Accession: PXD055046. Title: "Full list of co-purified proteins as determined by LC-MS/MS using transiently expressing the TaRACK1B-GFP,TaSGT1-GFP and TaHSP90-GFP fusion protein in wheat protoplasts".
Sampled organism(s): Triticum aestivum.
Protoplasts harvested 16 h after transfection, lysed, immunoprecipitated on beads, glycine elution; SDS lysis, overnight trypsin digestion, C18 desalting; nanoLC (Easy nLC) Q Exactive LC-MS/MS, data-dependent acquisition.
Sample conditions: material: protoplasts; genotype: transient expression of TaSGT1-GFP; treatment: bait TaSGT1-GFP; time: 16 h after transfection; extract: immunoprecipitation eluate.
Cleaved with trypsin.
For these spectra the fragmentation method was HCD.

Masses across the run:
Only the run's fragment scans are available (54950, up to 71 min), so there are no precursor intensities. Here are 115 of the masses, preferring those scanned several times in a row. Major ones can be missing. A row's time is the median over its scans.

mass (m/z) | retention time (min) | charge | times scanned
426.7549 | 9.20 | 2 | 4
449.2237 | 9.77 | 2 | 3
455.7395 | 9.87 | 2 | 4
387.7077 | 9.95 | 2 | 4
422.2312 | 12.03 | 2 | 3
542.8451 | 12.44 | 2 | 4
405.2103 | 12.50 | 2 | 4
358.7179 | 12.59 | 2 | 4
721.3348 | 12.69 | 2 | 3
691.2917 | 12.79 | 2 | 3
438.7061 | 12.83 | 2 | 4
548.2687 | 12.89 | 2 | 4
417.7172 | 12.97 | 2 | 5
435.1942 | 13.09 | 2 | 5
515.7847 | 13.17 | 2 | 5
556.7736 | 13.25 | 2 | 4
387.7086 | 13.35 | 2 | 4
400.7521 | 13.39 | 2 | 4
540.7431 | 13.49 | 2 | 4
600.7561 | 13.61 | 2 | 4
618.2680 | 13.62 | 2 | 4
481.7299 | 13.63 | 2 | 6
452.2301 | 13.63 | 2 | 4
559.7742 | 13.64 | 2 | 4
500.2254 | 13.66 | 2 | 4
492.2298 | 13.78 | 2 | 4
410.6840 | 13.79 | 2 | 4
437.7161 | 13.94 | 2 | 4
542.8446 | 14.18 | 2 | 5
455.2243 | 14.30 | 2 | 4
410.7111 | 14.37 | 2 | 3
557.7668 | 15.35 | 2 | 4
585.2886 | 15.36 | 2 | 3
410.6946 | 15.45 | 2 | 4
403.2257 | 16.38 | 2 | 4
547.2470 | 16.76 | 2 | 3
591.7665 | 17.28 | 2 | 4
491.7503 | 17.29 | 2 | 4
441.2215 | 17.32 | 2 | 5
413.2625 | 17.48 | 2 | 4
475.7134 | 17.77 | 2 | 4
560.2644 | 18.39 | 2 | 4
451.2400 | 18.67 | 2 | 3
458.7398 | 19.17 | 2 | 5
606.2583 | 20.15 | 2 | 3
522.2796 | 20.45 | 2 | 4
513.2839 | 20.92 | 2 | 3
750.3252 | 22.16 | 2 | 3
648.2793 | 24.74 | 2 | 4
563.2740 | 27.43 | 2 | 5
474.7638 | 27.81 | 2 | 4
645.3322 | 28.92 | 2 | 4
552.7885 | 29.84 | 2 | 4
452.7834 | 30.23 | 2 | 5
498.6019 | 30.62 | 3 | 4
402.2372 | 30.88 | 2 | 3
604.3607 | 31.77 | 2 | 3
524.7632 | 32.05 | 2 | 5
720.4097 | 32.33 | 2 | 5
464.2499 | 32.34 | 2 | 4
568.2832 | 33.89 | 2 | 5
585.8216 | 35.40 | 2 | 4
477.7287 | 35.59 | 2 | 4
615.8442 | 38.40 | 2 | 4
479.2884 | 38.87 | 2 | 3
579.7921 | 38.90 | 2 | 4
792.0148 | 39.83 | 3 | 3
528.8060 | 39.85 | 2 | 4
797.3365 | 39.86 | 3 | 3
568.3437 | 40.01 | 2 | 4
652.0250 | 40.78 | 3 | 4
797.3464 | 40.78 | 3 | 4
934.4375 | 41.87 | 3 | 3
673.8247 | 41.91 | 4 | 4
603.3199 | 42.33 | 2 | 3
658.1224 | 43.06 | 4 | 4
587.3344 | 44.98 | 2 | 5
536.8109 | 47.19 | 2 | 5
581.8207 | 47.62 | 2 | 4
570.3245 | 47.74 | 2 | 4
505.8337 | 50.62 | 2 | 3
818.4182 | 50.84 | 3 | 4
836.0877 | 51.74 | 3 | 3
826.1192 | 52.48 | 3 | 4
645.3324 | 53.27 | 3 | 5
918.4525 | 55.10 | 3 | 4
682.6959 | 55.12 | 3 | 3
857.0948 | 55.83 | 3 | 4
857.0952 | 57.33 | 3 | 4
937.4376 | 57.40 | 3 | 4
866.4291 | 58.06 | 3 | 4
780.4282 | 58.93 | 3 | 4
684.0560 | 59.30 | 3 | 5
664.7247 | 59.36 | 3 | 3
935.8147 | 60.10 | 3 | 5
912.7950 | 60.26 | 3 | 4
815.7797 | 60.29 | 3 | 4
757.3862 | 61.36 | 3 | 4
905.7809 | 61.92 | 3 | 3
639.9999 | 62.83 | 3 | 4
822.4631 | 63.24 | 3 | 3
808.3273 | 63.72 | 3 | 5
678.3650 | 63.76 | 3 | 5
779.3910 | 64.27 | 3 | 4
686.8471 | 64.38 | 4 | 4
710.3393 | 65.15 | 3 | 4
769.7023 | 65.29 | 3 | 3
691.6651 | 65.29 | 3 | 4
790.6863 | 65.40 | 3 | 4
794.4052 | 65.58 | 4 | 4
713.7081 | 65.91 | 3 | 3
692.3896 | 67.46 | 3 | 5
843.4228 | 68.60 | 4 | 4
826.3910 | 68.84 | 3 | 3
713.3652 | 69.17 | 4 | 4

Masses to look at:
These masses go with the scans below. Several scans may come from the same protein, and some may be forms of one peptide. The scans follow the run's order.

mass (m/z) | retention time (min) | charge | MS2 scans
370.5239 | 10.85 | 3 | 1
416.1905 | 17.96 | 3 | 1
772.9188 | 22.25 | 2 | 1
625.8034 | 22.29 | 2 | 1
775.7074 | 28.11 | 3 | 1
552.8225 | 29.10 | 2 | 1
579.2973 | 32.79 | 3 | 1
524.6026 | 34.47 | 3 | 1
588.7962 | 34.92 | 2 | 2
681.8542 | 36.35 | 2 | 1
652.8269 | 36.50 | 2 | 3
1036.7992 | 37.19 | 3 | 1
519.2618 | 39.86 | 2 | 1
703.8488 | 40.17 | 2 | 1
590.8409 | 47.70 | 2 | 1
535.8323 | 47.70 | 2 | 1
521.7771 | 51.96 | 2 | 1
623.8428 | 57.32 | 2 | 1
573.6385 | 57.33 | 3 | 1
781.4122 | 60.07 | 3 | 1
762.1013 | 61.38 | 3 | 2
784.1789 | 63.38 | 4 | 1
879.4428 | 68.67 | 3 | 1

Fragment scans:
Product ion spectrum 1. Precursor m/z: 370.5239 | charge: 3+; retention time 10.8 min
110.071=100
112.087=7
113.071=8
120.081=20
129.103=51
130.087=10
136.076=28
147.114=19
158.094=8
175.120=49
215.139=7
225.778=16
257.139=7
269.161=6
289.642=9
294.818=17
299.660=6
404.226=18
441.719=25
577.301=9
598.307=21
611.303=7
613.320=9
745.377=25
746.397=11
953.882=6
Shortlist: no peptide assigned

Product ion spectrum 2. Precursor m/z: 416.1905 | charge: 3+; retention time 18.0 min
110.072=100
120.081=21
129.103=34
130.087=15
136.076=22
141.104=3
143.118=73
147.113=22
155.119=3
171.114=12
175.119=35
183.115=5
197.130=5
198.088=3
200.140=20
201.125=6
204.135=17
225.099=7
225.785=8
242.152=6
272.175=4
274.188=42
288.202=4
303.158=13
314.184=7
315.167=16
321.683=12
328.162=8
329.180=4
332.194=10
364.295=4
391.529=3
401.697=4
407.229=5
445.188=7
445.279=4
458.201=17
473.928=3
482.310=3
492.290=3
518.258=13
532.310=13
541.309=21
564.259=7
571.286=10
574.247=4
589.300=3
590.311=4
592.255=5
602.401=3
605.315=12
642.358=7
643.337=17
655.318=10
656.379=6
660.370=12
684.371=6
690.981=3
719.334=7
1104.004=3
Shortlist:
1) HSGYFHEDVR | good
Protein: Importin N-terminal domain-containing protein (CFC21_051685, A0A9R1K5X0)
Fragment matches:
mz,ion
110.072,H immonium
120.081,F immonium
136.076,Y immonium
175.119,y1
225.099,b2
274.188,y2
328.162,y5²⁺
401.697,y6²⁺
445.188,b4
518.258,y4
564.259,a5
574.247,b5-H2O
592.255,b5
655.318,y5

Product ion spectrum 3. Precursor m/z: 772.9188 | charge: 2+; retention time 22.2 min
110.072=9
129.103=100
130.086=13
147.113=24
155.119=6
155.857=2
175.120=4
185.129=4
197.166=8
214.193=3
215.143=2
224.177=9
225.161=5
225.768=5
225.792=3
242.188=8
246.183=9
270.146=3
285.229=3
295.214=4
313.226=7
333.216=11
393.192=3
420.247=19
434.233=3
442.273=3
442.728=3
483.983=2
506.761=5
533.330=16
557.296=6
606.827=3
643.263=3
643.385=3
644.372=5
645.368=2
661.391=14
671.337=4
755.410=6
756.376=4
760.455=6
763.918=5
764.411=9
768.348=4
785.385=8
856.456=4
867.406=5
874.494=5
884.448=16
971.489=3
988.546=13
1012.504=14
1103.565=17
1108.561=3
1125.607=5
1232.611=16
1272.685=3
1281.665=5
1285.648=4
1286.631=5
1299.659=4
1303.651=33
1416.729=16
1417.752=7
Shortlist:
1) KLAEDNNVQLSSVK | firm
Protein: Acetyltransferase component of pyruvate dehydrogenase complex (LOC123143036, A0A3B6QBJ3)
Fragment matches:
mz,ion
129.103,y1-H2O
130.086,y1-NH3
147.113,y1
185.129,int LA
214.193,a2
224.177,b2-H2O
225.161,b2-NH3
242.188,b2
246.183,y2
285.229,a3
295.214,b3-H2O
313.226,b3
333.216,y3
393.192,b7²⁺
420.247,y4
442.273,b4
442.728,b8²⁺
506.761,b9²⁺
533.330,y5
557.296,b5
643.385,y6-H2O
644.372,y6-NH3
661.391,y6
671.337,b6
760.455,y7
763.918,parent-H2O²⁺
764.411,parent-NH3²⁺
768.348,b7-NH3
785.385,b7
856.456,a8
867.406,b8-NH3
874.494,y8
884.448,b8
988.546,y9
1012.504,b9
1103.565,y10
1108.561,b10-NH3
1125.607,b10
1232.611,y11
1281.665,b12-H2O
1285.648,y12-H2O
1286.631,y12-NH3
1299.659,b12
1303.651,y12
1416.729,y13

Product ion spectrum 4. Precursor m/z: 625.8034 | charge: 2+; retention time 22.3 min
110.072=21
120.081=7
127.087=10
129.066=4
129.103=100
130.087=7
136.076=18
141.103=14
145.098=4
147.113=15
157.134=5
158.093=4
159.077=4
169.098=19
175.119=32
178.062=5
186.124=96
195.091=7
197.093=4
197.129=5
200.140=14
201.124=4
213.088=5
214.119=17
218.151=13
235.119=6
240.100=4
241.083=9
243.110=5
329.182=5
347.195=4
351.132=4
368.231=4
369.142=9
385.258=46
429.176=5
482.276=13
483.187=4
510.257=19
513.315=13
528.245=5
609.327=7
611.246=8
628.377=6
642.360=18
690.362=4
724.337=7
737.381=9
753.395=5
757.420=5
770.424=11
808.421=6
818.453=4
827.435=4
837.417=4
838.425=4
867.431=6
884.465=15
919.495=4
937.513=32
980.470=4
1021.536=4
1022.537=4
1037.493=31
Shortlist:
1) NVGGDAGAVYEAK | firm
Protein: Subtilisin-like protease (A0A3B6NTD5)
Fragment matches:
mz,ion
129.103,y1-H2O
130.087,y1-NH3
136.076,Y immonium
147.113,y1
186.124,a2
197.093,b2-NH3
200.140,y2-H2O
201.124,y2-NH3
214.119,b2
218.151,y2
329.182,y3-H2O
347.195,y3
510.257,y4
609.327,y5
737.381,y7
808.421,y8
980.470,y10
1037.493,y11

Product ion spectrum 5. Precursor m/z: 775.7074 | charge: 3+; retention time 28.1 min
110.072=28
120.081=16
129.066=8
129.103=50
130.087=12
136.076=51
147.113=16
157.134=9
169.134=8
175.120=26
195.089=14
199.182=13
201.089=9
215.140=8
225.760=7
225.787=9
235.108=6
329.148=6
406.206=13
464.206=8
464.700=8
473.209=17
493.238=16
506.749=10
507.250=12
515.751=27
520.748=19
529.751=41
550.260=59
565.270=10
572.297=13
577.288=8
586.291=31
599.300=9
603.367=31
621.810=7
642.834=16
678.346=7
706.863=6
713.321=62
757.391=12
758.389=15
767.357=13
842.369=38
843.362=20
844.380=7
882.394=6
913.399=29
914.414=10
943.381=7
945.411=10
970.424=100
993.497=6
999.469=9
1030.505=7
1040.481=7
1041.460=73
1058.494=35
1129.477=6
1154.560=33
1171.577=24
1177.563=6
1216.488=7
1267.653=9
Shortlist:
1) YKNEGHDTIILAGAEYGSGSSR | firm
Protein: Aconitate hydratase (LOC123105863, A0A3B6KT79)
Fragment matches:
mz,ion
110.072,H immonium
129.066,int AG
136.076,Y immonium
175.120,y1
195.089,int GH
201.089,int AE
215.140,int TI
329.148,int AGAE
406.206,b3
464.206,b8-H2O²⁺
464.700,b8-NH3²⁺
473.209,b8²⁺
493.238,y5
520.748,b9-H2O²⁺
529.751,b9²⁺
550.260,y6
577.288,b10-H2O²⁺
586.291,b10²⁺
642.834,b11²⁺
678.346,b12²⁺
706.863,b13²⁺
713.321,y7
842.369,y8
913.399,y9
945.411,b8
970.424,y10
1030.505,a9
1040.481,b9-H2O
1041.460,y11
1058.494,b9
1154.560,y12
1171.577,b10

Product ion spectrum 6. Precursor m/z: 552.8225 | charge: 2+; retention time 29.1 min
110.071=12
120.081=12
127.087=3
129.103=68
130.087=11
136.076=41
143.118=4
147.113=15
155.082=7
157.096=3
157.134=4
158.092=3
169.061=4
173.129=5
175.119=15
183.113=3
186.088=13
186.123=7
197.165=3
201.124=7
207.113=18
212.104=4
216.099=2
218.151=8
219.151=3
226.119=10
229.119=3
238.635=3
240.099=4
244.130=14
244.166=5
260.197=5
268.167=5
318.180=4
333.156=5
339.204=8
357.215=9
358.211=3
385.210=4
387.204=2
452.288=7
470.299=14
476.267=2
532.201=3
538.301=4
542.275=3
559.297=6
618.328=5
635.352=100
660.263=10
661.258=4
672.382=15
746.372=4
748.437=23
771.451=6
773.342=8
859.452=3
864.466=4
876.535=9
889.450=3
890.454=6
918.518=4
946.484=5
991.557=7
Shortlist:
1) IDKLPYSIR | firm
Fragment matches:
mz,ion
136.076,Y immonium
158.092,y1-NH3
175.119,y1
201.124,a2
229.119,b2
244.130,int DK
318.180,y5²⁺
339.204,b3-H2O
357.215,b3
358.211,y3-NH3
452.288,b4-H2O
470.299,b4
538.301,y4
618.328,y5-NH3
635.352,y5
748.437,y6
876.535,y7
991.557,y8

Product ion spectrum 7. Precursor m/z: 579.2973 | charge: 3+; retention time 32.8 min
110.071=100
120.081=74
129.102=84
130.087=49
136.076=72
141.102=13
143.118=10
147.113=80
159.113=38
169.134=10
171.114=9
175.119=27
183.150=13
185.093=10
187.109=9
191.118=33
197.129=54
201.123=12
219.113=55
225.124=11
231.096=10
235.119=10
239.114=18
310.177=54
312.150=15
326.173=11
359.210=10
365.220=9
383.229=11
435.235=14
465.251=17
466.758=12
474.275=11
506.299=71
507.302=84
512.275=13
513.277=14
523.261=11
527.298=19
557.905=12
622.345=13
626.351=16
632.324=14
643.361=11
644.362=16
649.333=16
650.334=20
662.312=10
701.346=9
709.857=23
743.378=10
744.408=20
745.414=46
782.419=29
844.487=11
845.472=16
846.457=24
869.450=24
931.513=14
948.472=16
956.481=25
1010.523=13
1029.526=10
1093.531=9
Shortlist:
1) FAVPLDHSSPASPSAPR | firm
Protein: AB hydrolase-1 domain-containing protein (CFC21_096262, A0A9R1MYC6)
Fragment matches:
mz,ion
110.071,H immonium
120.081,F immonium
175.119,y1
191.118,a2
219.113,b2
326.173,int PLD
527.298,y5
701.346,y14-NH3²⁺
709.857,y14²⁺
782.419,y8
869.450,y9
956.481,y10

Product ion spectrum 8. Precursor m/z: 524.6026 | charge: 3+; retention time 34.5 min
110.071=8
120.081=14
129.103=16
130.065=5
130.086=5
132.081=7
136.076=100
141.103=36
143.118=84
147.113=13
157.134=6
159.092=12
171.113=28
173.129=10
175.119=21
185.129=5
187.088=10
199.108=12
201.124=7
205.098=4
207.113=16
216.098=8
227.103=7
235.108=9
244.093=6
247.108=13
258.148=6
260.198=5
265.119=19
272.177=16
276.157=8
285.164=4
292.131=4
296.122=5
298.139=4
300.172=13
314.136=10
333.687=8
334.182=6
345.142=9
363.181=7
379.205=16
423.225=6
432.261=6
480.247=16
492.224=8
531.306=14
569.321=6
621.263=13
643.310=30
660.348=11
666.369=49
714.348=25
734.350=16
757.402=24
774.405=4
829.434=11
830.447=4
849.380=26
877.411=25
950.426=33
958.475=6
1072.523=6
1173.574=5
Shortlist:
1) LWVTNEYPHSGLR | firm
Protein: AB hydrolase-1 domain-containing protein (CFC21_096262, A0A9R1MYC6)
Fragment matches:
mz,ion
110.071,H immonium
136.076,Y immonium
159.092,W immonium
175.119,y1
258.148,int SGL
272.177,a2
276.157,y5-H2O²⁺
285.164,y5²⁺
300.172,b2
333.687,y6²⁺
345.142,int TNE
432.261,y4
569.321,y5
666.369,y6
829.434,y7
958.475,y8
1072.523,y9
1173.574,y10

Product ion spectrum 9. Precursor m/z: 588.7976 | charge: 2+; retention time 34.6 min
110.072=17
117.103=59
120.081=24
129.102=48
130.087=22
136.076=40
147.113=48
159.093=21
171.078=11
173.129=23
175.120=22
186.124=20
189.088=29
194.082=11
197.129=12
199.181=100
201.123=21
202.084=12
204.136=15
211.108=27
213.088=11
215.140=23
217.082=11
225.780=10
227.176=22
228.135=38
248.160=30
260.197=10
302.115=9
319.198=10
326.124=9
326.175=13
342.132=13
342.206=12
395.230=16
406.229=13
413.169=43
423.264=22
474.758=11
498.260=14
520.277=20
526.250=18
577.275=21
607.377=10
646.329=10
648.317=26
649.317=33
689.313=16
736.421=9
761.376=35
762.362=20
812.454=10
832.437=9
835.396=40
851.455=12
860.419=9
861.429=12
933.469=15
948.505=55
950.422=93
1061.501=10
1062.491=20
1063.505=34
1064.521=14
Shortlist:
1) ILDWENSATK | firm
Protein: Aconitate hydratase (LOC123105863, A0A3B6KT79)
Fragment matches:
mz,ion
129.102,y1-H2O
130.087,y1-NH3
147.113,y1
159.093,W immonium
199.181,a2
227.176,b2
248.160,y2
319.198,y3
342.206,b3
406.229,y4
520.277,y5
649.317,y6
835.396,y7
950.422,y8
1063.505,y9

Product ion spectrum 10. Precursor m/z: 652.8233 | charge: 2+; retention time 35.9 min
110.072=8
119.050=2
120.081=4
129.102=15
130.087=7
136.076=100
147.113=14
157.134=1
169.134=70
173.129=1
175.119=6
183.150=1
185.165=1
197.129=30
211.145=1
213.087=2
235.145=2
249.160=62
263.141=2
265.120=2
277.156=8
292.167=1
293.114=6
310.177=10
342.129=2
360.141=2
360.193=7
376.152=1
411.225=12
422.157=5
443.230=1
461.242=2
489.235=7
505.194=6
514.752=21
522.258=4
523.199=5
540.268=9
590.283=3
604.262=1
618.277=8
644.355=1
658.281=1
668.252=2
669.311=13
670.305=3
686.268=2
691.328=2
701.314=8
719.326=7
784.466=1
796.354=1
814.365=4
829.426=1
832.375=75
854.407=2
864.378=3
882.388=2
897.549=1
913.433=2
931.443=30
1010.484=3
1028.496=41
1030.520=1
Shortlist:
1) YLPVYEETYK | firm
Protein: VHS domain-containing protein (CFC21_006804, A0A9R1DD66)
Fragment matches:
mz,ion
129.102,y1-H2O
130.087,y1-NH3
136.076,Y immonium
147.113,y1
169.134,int PV-CO
183.150,int LP-CO
197.129,int PV
211.145,int LP
235.145,int VY-CO
249.160,a2
263.141,int VY
265.120,int TY
277.156,b2
292.167,y2-H2O
293.114,int YE
310.177,y2
342.129,int EET-H2O
360.141,int EET
360.193,int PVY
411.225,y3
422.157,int YEE
489.235,int PVYE
514.752,y8²⁺
522.258,y4-H2O
540.268,y4
618.277,int PVYEE
669.311,y5
719.326,int PVYEET
814.365,y6-H2O
832.375,y6
913.433,y7-H2O
931.443,y7
1010.484,y8-H2O
1028.496,y8

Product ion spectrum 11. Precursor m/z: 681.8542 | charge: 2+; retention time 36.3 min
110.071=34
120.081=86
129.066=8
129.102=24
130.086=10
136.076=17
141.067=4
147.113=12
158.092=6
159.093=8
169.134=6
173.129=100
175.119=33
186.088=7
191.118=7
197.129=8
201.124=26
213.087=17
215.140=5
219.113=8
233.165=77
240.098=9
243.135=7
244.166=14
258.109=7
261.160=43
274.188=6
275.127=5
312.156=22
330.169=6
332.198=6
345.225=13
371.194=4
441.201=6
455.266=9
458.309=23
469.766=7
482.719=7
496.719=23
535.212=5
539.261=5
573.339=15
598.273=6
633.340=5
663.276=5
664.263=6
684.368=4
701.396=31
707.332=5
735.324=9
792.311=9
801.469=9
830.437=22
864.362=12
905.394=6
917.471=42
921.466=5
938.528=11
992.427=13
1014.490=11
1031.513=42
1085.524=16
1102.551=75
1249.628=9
Shortlist:
1) LFANSEQDLAVR | firm
Protein: Importin N-terminal domain-containing protein (CFC21_051685, A0A9R1K5X0)
Fragment matches:
mz,ion
120.081,F immonium
158.092,y1-NH3
175.119,y1
186.088,int AN
191.118,int FA-CO
219.113,int FA
233.165,a2
240.098,int EQ-H2O
258.109,int EQ
261.160,b2
274.188,y2
332.198,b3
345.225,y3
458.309,y4
573.339,y5
684.368,y6-NH3
701.396,y6
830.437,y7
905.394,b8
917.471,y8
1014.490,y9-NH3
1031.513,y9
1085.524,y10-NH3
1102.551,y10
1249.628,y11

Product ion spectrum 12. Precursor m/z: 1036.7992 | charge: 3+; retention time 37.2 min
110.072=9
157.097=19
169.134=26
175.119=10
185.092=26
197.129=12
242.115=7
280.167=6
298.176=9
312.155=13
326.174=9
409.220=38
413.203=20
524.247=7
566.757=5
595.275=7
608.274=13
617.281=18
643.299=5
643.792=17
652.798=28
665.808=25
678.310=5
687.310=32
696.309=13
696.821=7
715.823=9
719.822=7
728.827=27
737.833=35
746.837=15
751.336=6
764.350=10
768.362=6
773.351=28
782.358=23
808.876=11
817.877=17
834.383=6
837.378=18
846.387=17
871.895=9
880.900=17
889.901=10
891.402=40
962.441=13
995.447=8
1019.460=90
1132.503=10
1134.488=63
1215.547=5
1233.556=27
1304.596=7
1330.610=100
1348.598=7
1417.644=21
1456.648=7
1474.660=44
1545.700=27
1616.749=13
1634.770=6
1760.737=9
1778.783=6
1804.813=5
Shortlist:
1) SPLDTEGHGTHTASTAAGSPVDGAGFYDYAR | firm
Protein: Subtilisin-like protease (A0A3B6NTD5)
Fragment matches:
mz,ion
110.072,H immonium
157.097,a2
169.134,int PV-CO
175.119,y1
185.092,b2
197.129,int PV
242.115,int GSP
280.167,b3-H2O
298.176,b3
312.155,int PVD
326.174,int PLD
409.220,y3
413.203,b4
524.247,y4
566.757,b11²⁺
608.274,b12-H2O²⁺
617.281,b12²⁺
643.299,b6
643.792,b13-H2O²⁺
652.798,b13²⁺
665.808,y12²⁺
687.310,y5
696.309,b14²⁺
728.827,y14-H2O²⁺
737.833,y14²⁺
746.837,b15²⁺
764.350,y15-H2O²⁺
773.351,y15²⁺
782.358,b16²⁺
808.876,y16²⁺
817.877,b17²⁺
834.383,y6
837.378,b8
846.387,b18²⁺
880.900,b19-H2O²⁺
889.901,b19²⁺
891.402,y7
962.441,y8
995.447,b10
1019.460,y9
1132.503,b11
1134.488,y10
1215.547,b12-H2O
1233.556,b12
1304.596,b13
1330.610,y12
1348.598,y27²⁺
1417.644,y13
1456.648,y14-H2O
1474.660,y14
1545.700,y15
1616.749,y16
1778.783,b19
1804.813,y18

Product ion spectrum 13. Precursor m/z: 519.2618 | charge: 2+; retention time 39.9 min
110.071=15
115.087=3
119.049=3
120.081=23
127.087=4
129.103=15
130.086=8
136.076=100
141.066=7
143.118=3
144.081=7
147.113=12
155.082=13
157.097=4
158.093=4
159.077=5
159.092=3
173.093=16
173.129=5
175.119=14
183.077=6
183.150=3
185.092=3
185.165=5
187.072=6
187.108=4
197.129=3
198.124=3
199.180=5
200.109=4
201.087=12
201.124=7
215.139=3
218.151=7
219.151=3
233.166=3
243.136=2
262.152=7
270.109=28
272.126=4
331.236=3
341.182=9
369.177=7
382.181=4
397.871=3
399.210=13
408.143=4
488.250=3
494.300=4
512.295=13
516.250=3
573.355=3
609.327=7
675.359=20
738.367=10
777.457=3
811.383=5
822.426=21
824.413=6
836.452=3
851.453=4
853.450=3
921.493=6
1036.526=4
Shortlist:
1) ADIEDYLAK | firm
Protein: Acetyltransferase component of pyruvate dehydrogenase complex (LOC123143036, A0A3B6QBJ3)
Fragment matches:
mz,ion
129.103,y1-H2O
130.086,y1-NH3
136.076,Y immonium
147.113,y1
159.077,a2
187.072,b2
201.124,y2-NH3
218.151,y2
331.236,y3
408.143,int EDY
494.300,y4
609.327,y5
738.367,y6
851.453,y7

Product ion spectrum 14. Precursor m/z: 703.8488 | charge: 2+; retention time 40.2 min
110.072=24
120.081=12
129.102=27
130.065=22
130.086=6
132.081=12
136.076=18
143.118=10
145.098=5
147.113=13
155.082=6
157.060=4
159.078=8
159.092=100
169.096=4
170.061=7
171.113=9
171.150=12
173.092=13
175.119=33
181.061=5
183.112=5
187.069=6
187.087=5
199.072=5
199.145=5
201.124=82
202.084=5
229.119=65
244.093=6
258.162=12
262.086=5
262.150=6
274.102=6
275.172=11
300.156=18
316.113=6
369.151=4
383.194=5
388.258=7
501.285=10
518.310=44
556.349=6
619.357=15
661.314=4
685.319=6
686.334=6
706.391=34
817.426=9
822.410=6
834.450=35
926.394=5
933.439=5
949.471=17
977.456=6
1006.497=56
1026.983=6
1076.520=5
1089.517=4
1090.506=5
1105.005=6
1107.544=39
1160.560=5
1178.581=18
Shortlist:
1) DLATGDQSTPFVR | firm
Protein: Subtilisin-like protease (A0A3B6NTD5)
Fragment matches:
mz,ion
120.081,F immonium
145.098,int AT-CO
155.082,int AT-H2O
159.078,int TG
173.092,int AT
175.119,y1
201.124,a2
229.119,b2
244.093,int DQ
274.102,int TGD
300.156,b3
383.194,b4-H2O
501.285,y4-NH3
518.310,y4
619.357,y5
706.391,y6
817.426,y7-NH3
834.450,y7
949.471,y8
1006.497,y9
1107.544,y10
1178.581,y11

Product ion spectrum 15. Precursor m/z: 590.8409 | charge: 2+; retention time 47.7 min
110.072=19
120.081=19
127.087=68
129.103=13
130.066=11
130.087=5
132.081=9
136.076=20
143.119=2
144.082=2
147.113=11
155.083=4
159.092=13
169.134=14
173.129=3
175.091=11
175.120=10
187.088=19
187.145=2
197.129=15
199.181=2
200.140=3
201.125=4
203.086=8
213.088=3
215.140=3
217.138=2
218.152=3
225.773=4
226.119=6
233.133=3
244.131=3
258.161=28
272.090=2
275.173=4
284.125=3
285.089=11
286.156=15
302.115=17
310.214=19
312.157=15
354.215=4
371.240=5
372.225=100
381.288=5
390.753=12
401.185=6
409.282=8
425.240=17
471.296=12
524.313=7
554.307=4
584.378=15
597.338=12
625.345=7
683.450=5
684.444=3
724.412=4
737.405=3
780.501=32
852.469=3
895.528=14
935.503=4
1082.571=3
Shortlist:
1) VWDPVLVPGAK | firm
Protein: AB hydrolase-1 domain-containing protein (CFC21_096262, A0A9R1MYC6)
Fragment matches:
mz,ion
129.103,y1-H2O
130.087,y1-NH3
147.113,y1
159.092,W immonium
200.140,y2-H2O
201.125,y2-NH3
218.152,y2
226.119,int PGA
258.161,a2
275.173,y3
286.156,b2
310.214,int PVL
312.157,int DPV
354.215,y4-H2O
372.225,y4
390.753,y8²⁺
401.185,b3
409.282,int PVLV
425.240,int DPVL
471.296,y5
584.378,y6
683.450,y7
780.501,y8
895.528,y9

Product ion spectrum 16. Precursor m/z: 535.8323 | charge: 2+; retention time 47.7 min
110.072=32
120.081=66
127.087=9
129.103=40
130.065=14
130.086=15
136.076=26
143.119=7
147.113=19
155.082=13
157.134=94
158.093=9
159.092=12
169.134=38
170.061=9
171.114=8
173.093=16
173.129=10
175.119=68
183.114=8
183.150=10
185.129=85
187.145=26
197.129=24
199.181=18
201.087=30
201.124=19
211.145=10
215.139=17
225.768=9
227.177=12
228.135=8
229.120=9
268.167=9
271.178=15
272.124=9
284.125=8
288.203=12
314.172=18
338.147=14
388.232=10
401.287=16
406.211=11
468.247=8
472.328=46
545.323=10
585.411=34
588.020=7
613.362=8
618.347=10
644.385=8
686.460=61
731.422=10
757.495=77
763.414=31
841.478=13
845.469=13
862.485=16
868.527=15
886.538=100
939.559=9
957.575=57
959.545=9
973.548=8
Shortlist:
1) LAEATLALLR | firm
Protein: Importin N-terminal domain-containing protein (CFC21_051685, A0A9R1K5X0)
Fragment matches:
mz,ion
155.082,int AT-H2O
157.134,a2
158.093,y1-NH3
173.093,int AT
175.119,y1
185.129,b2
187.145,int TL-CO
197.129,int TL-H2O
199.181,int LL-CO
201.087,int AE
215.139,int TL
227.177,int LL
271.178,y2-NH3
272.124,int AEA
288.203,y2
314.172,b3
401.287,y3
468.247,b5-H2O
472.328,y4
585.411,y5
686.460,y6
757.495,y7
868.527,y8-H2O
886.538,y8
939.559,y9-H2O
957.575,y9

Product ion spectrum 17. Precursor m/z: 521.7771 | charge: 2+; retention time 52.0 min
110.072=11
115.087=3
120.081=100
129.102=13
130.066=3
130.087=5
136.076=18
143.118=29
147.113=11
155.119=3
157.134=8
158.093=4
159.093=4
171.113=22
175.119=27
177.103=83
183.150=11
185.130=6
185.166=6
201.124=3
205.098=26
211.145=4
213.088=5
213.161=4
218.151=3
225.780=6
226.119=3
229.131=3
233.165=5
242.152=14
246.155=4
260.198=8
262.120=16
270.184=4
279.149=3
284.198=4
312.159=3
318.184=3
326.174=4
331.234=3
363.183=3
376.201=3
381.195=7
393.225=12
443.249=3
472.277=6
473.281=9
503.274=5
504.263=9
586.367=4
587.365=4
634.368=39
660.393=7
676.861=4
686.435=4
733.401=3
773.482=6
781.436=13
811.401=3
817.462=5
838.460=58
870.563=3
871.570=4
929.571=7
Shortlist:
1) GFGFIQFAR | firm
Protein: RRM domain-containing protein (CFC21_006263, A0A9R1DBF3)
Fragment matches:
mz,ion
120.081,F immonium
158.093,y1-NH3
175.119,y1
177.103,a2
205.098,b2
229.131,y2-NH3
242.152,int IQ
246.155,y2
262.120,b3
318.184,int GFI
376.201,y3-NH3
393.225,y3
503.274,y4-H2O
504.263,b5-H2O
634.368,y5
781.436,y6
838.460,y7

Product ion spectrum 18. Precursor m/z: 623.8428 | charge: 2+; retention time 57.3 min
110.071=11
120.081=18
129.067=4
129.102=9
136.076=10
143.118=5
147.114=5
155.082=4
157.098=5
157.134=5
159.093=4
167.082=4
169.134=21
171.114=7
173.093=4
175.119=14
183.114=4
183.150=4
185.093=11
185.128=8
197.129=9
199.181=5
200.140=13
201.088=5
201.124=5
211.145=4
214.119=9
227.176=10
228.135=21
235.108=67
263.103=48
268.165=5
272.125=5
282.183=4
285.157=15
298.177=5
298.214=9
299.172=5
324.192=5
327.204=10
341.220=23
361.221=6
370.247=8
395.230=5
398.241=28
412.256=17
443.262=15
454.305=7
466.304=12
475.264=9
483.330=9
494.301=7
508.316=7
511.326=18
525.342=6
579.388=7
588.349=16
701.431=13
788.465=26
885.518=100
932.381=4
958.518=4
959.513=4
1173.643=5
Shortlist:
1) DFVPSILNVSR | firm
Protein: Importin N-terminal domain-containing protein (CFC21_051685, A0A9R1K5X0)
Fragment matches:
mz,ion
120.081,F immonium
157.098,int PS-CO
167.082,int PS-H2O
169.134,int VP-CO
175.119,y1
183.114,int SI-H2O
185.093,int PS
197.129,int VP
199.181,int IL-CO
200.140,int LN-CO
201.124,int SI
214.119,int NV
227.176,int IL
228.135,int LN
235.108,a2
263.103,b2
298.177,int PSI
327.204,int LNV
341.220,int ILN
361.221,y3
443.262,y8²⁺
475.264,y4
588.349,y5
701.431,y6
788.465,y7
885.518,y8

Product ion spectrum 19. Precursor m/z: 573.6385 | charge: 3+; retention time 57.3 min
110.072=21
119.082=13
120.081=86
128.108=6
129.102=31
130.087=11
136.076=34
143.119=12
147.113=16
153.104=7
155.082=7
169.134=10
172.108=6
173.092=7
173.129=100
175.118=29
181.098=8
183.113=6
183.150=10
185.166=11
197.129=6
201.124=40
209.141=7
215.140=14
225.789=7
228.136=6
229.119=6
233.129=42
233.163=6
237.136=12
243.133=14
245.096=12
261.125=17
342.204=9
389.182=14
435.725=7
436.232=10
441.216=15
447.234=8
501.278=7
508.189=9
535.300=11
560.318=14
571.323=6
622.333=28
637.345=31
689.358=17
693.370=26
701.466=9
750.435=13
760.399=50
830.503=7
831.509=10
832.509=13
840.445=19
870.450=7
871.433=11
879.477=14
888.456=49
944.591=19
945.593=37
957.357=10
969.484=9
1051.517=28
Shortlist:
1) HVFGPVLEFASVNFR | firm
Protein: Importin N-terminal domain-containing protein (CFC21_051685, A0A9R1K5X0)
Fragment matches:
mz,ion
110.072,H immonium
120.081,F immonium
175.118,y1
209.141,a2
237.136,b2
342.204,int VLE
436.232,y3
535.300,y4
622.333,y5
637.345,b6
693.370,y6
750.435,b7
840.445,y7
879.477,b8
969.484,y8

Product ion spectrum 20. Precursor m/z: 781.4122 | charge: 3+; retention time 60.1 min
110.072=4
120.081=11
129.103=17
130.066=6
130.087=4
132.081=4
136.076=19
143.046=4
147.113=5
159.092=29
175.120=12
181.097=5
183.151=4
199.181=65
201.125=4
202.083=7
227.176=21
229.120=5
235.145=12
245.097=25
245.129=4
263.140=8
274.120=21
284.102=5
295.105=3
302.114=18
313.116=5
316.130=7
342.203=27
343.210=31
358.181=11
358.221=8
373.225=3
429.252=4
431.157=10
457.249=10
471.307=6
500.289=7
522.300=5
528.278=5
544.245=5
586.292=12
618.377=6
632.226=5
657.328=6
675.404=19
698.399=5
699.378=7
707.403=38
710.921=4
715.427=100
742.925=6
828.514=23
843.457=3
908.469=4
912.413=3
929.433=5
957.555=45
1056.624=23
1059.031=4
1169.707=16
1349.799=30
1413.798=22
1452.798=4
Shortlist:
1) ILDWENSATKQVEIPFKPAR | good
Protein: Aconitate hydratase (LOC123105863, A0A3B6KT79)
Fragment matches:
mz,ion
120.081,F immonium
159.092,W immonium
175.120,y1
199.181,a2
201.125,int LD-CO
202.083,int NS
227.176,b2
229.120,int LD
245.129,int PF
274.120,int DW-CO
302.114,int DW
316.130,int WE
342.203,b3
343.210,y3
358.221,y6²⁺
373.225,int PFK
431.157,int DWE
471.307,y4
500.289,a4
528.278,b4
544.245,int LDWE
618.377,y5
657.328,b5
698.399,y6-NH3
715.427,y6
742.925,y13²⁺
828.514,y7
912.413,b8-NH3
929.433,b8
957.555,y8
1056.624,y9

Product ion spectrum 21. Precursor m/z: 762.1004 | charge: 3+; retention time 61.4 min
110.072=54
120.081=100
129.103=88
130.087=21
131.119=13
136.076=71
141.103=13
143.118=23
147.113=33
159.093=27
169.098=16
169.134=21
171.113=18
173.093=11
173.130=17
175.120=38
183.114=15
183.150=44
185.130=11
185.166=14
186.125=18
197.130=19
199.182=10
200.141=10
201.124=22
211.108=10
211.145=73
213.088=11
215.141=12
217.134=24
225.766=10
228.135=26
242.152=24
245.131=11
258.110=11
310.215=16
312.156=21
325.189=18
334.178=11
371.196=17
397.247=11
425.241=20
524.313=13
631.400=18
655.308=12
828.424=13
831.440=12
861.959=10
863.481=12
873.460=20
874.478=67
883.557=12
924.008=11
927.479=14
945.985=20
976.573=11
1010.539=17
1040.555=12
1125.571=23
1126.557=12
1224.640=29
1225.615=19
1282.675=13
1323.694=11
Shortlist:
1) INPLVPVDLVVDHSVQVDVAR | good
Protein: Aconitate hydratase (LOC123105863, A0A3B6KT79)
Fragment matches:
mz,ion
110.072,H immonium
175.120,y1
200.141,a2
211.108,b2-NH3
228.135,b2
310.215,int PLV
312.156,int PVD
325.189,b3
425.241,int PVDL
524.313,int PVDLV
863.481,b16²⁺
874.478,y16²⁺
924.008,y17²⁺
1010.539,y9
1125.571,y10
1224.640,y11

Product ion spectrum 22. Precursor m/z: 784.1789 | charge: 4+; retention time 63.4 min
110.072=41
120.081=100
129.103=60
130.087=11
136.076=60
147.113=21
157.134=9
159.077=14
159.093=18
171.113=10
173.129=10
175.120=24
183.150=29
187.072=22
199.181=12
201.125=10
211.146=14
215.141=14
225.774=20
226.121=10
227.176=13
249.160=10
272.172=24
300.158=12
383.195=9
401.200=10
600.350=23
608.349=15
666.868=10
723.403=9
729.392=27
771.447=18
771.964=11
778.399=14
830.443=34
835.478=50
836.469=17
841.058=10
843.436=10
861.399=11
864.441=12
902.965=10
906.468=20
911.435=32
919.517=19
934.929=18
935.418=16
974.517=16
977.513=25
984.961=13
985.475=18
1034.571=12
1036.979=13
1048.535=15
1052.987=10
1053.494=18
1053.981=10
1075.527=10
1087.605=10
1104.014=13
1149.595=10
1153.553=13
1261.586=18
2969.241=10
Shortlist: unidentified

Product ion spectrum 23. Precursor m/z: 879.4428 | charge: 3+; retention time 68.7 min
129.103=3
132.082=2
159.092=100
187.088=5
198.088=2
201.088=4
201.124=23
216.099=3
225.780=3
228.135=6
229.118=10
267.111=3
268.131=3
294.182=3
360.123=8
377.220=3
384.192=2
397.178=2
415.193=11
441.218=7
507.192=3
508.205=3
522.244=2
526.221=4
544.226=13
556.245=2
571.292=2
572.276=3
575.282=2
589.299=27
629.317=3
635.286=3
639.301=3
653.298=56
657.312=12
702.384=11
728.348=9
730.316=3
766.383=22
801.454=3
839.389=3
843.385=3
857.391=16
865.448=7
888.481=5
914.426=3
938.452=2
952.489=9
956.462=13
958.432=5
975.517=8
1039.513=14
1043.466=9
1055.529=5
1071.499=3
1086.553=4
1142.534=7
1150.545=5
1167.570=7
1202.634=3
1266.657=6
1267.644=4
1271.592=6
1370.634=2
Shortlist: not identified

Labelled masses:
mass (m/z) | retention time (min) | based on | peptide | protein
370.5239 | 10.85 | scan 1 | unknown | -
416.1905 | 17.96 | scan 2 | HSGYFHEDVR | Importin N-terminal domain-containing protein (A0A9R1K5X0)
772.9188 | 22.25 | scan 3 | KLAEDNNVQLSSVK | Acetyltransferase component of pyruvate dehydrogenase complex (A0A3B6QBJ3)
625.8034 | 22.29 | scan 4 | NVGGDAGAVYEAK | Subtilisin-like protease (A0A3B6NTD5)
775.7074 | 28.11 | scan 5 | YKNEGHDTIILAGAEYGSGSSR | Aconitate hydratase (A0A3B6KT79)
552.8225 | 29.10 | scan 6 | IDKLPYSIR | -
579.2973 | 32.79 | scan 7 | FAVPLDHSSPASPSAPR | AB hydrolase-1 domain-containing protein (A0A9R1MYC6)
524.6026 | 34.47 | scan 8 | LWVTNEYPHSGLR | AB hydrolase-1 domain-containing protein (A0A9R1MYC6)
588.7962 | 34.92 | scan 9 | ILDWENSATK | Aconitate hydratase (A0A3B6KT79)
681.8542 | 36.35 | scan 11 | LFANSEQDLAVR | Importin N-terminal domain-containing protein (A0A9R1K5X0)
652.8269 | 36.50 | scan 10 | YLPVYEETYK | VHS domain-containing protein (A0A9R1DD66)
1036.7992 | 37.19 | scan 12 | SPLDTEGHGTHTASTAAGSPVDGAGFYDYAR | Subtilisin-like protease (A0A3B6NTD5)
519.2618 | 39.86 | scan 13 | ADIEDYLAK | Acetyltransferase component of pyruvate dehydrogenase complex (A0A3B6QBJ3)
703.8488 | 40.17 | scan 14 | DLATGDQSTPFVR | Subtilisin-like protease (A0A3B6NTD5)
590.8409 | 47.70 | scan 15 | VWDPVLVPGAK | AB hydrolase-1 domain-containing protein (A0A9R1MYC6)
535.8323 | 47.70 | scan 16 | LAEATLALLR | Importin N-terminal domain-containing protein (A0A9R1K5X0)
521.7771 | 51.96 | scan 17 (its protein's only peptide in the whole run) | GFGFIQFAR | RRM domain-containing protein (A0A9R1DBF3) (rests on one peptide)
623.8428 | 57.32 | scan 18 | DFVPSILNVSR | Importin N-terminal domain-containing protein (A0A9R1K5X0)
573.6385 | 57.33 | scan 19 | HVFGPVLEFASVNFR | Importin N-terminal domain-containing protein (A0A9R1K5X0)
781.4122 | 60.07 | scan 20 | ILDWENSATKQVEIPFKPAR | Aconitate hydratase (A0A3B6KT79)
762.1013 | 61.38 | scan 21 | INPLVPVDLVVDHSVQVDVAR | Aconitate hydratase (A0A3B6KT79)
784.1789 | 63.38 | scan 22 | unknown | -
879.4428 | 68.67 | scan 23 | unknown | -

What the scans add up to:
- Scans 2, 11, 16, 18 and 19: 5 peptides of Importin N-terminal domain-containing protein (CFC21_051685, A0A9R1K5X0). These scans cover residues 203-213, 334-348, 677-686, 763-772 and 912-923 of its 1046 residues.
- Scans 3 and 13: 2 peptides of Acetyltransferase component of pyruvate dehydrogenase complex (LOC123143036, A0A3B6QBJ3). These scans cover residues 266-279 and 290-298 of its 542 residues.
- Scans 4, 12 and 14: 3 peptides of Subtilisin-like protease (A0A3B6NTD5). These scans cover residues 221-251, 600-612 and 696-708 of its 783 residues.
- Scans 5, 9, 20 and 21: 4 peptides of Aconitate hydratase (LOC123105863, A0A3B6KT79). These scans cover residues 163-182, 214-234 and 860-881 of its 995 residues.
- Scans 7, 8 and 15: 3 peptides of AB hydrolase-1 domain-containing protein (CFC21_096262, A0A9R1MYC6). These scans cover residues 80-96, 327-337 and 485-497 of its 518 residues.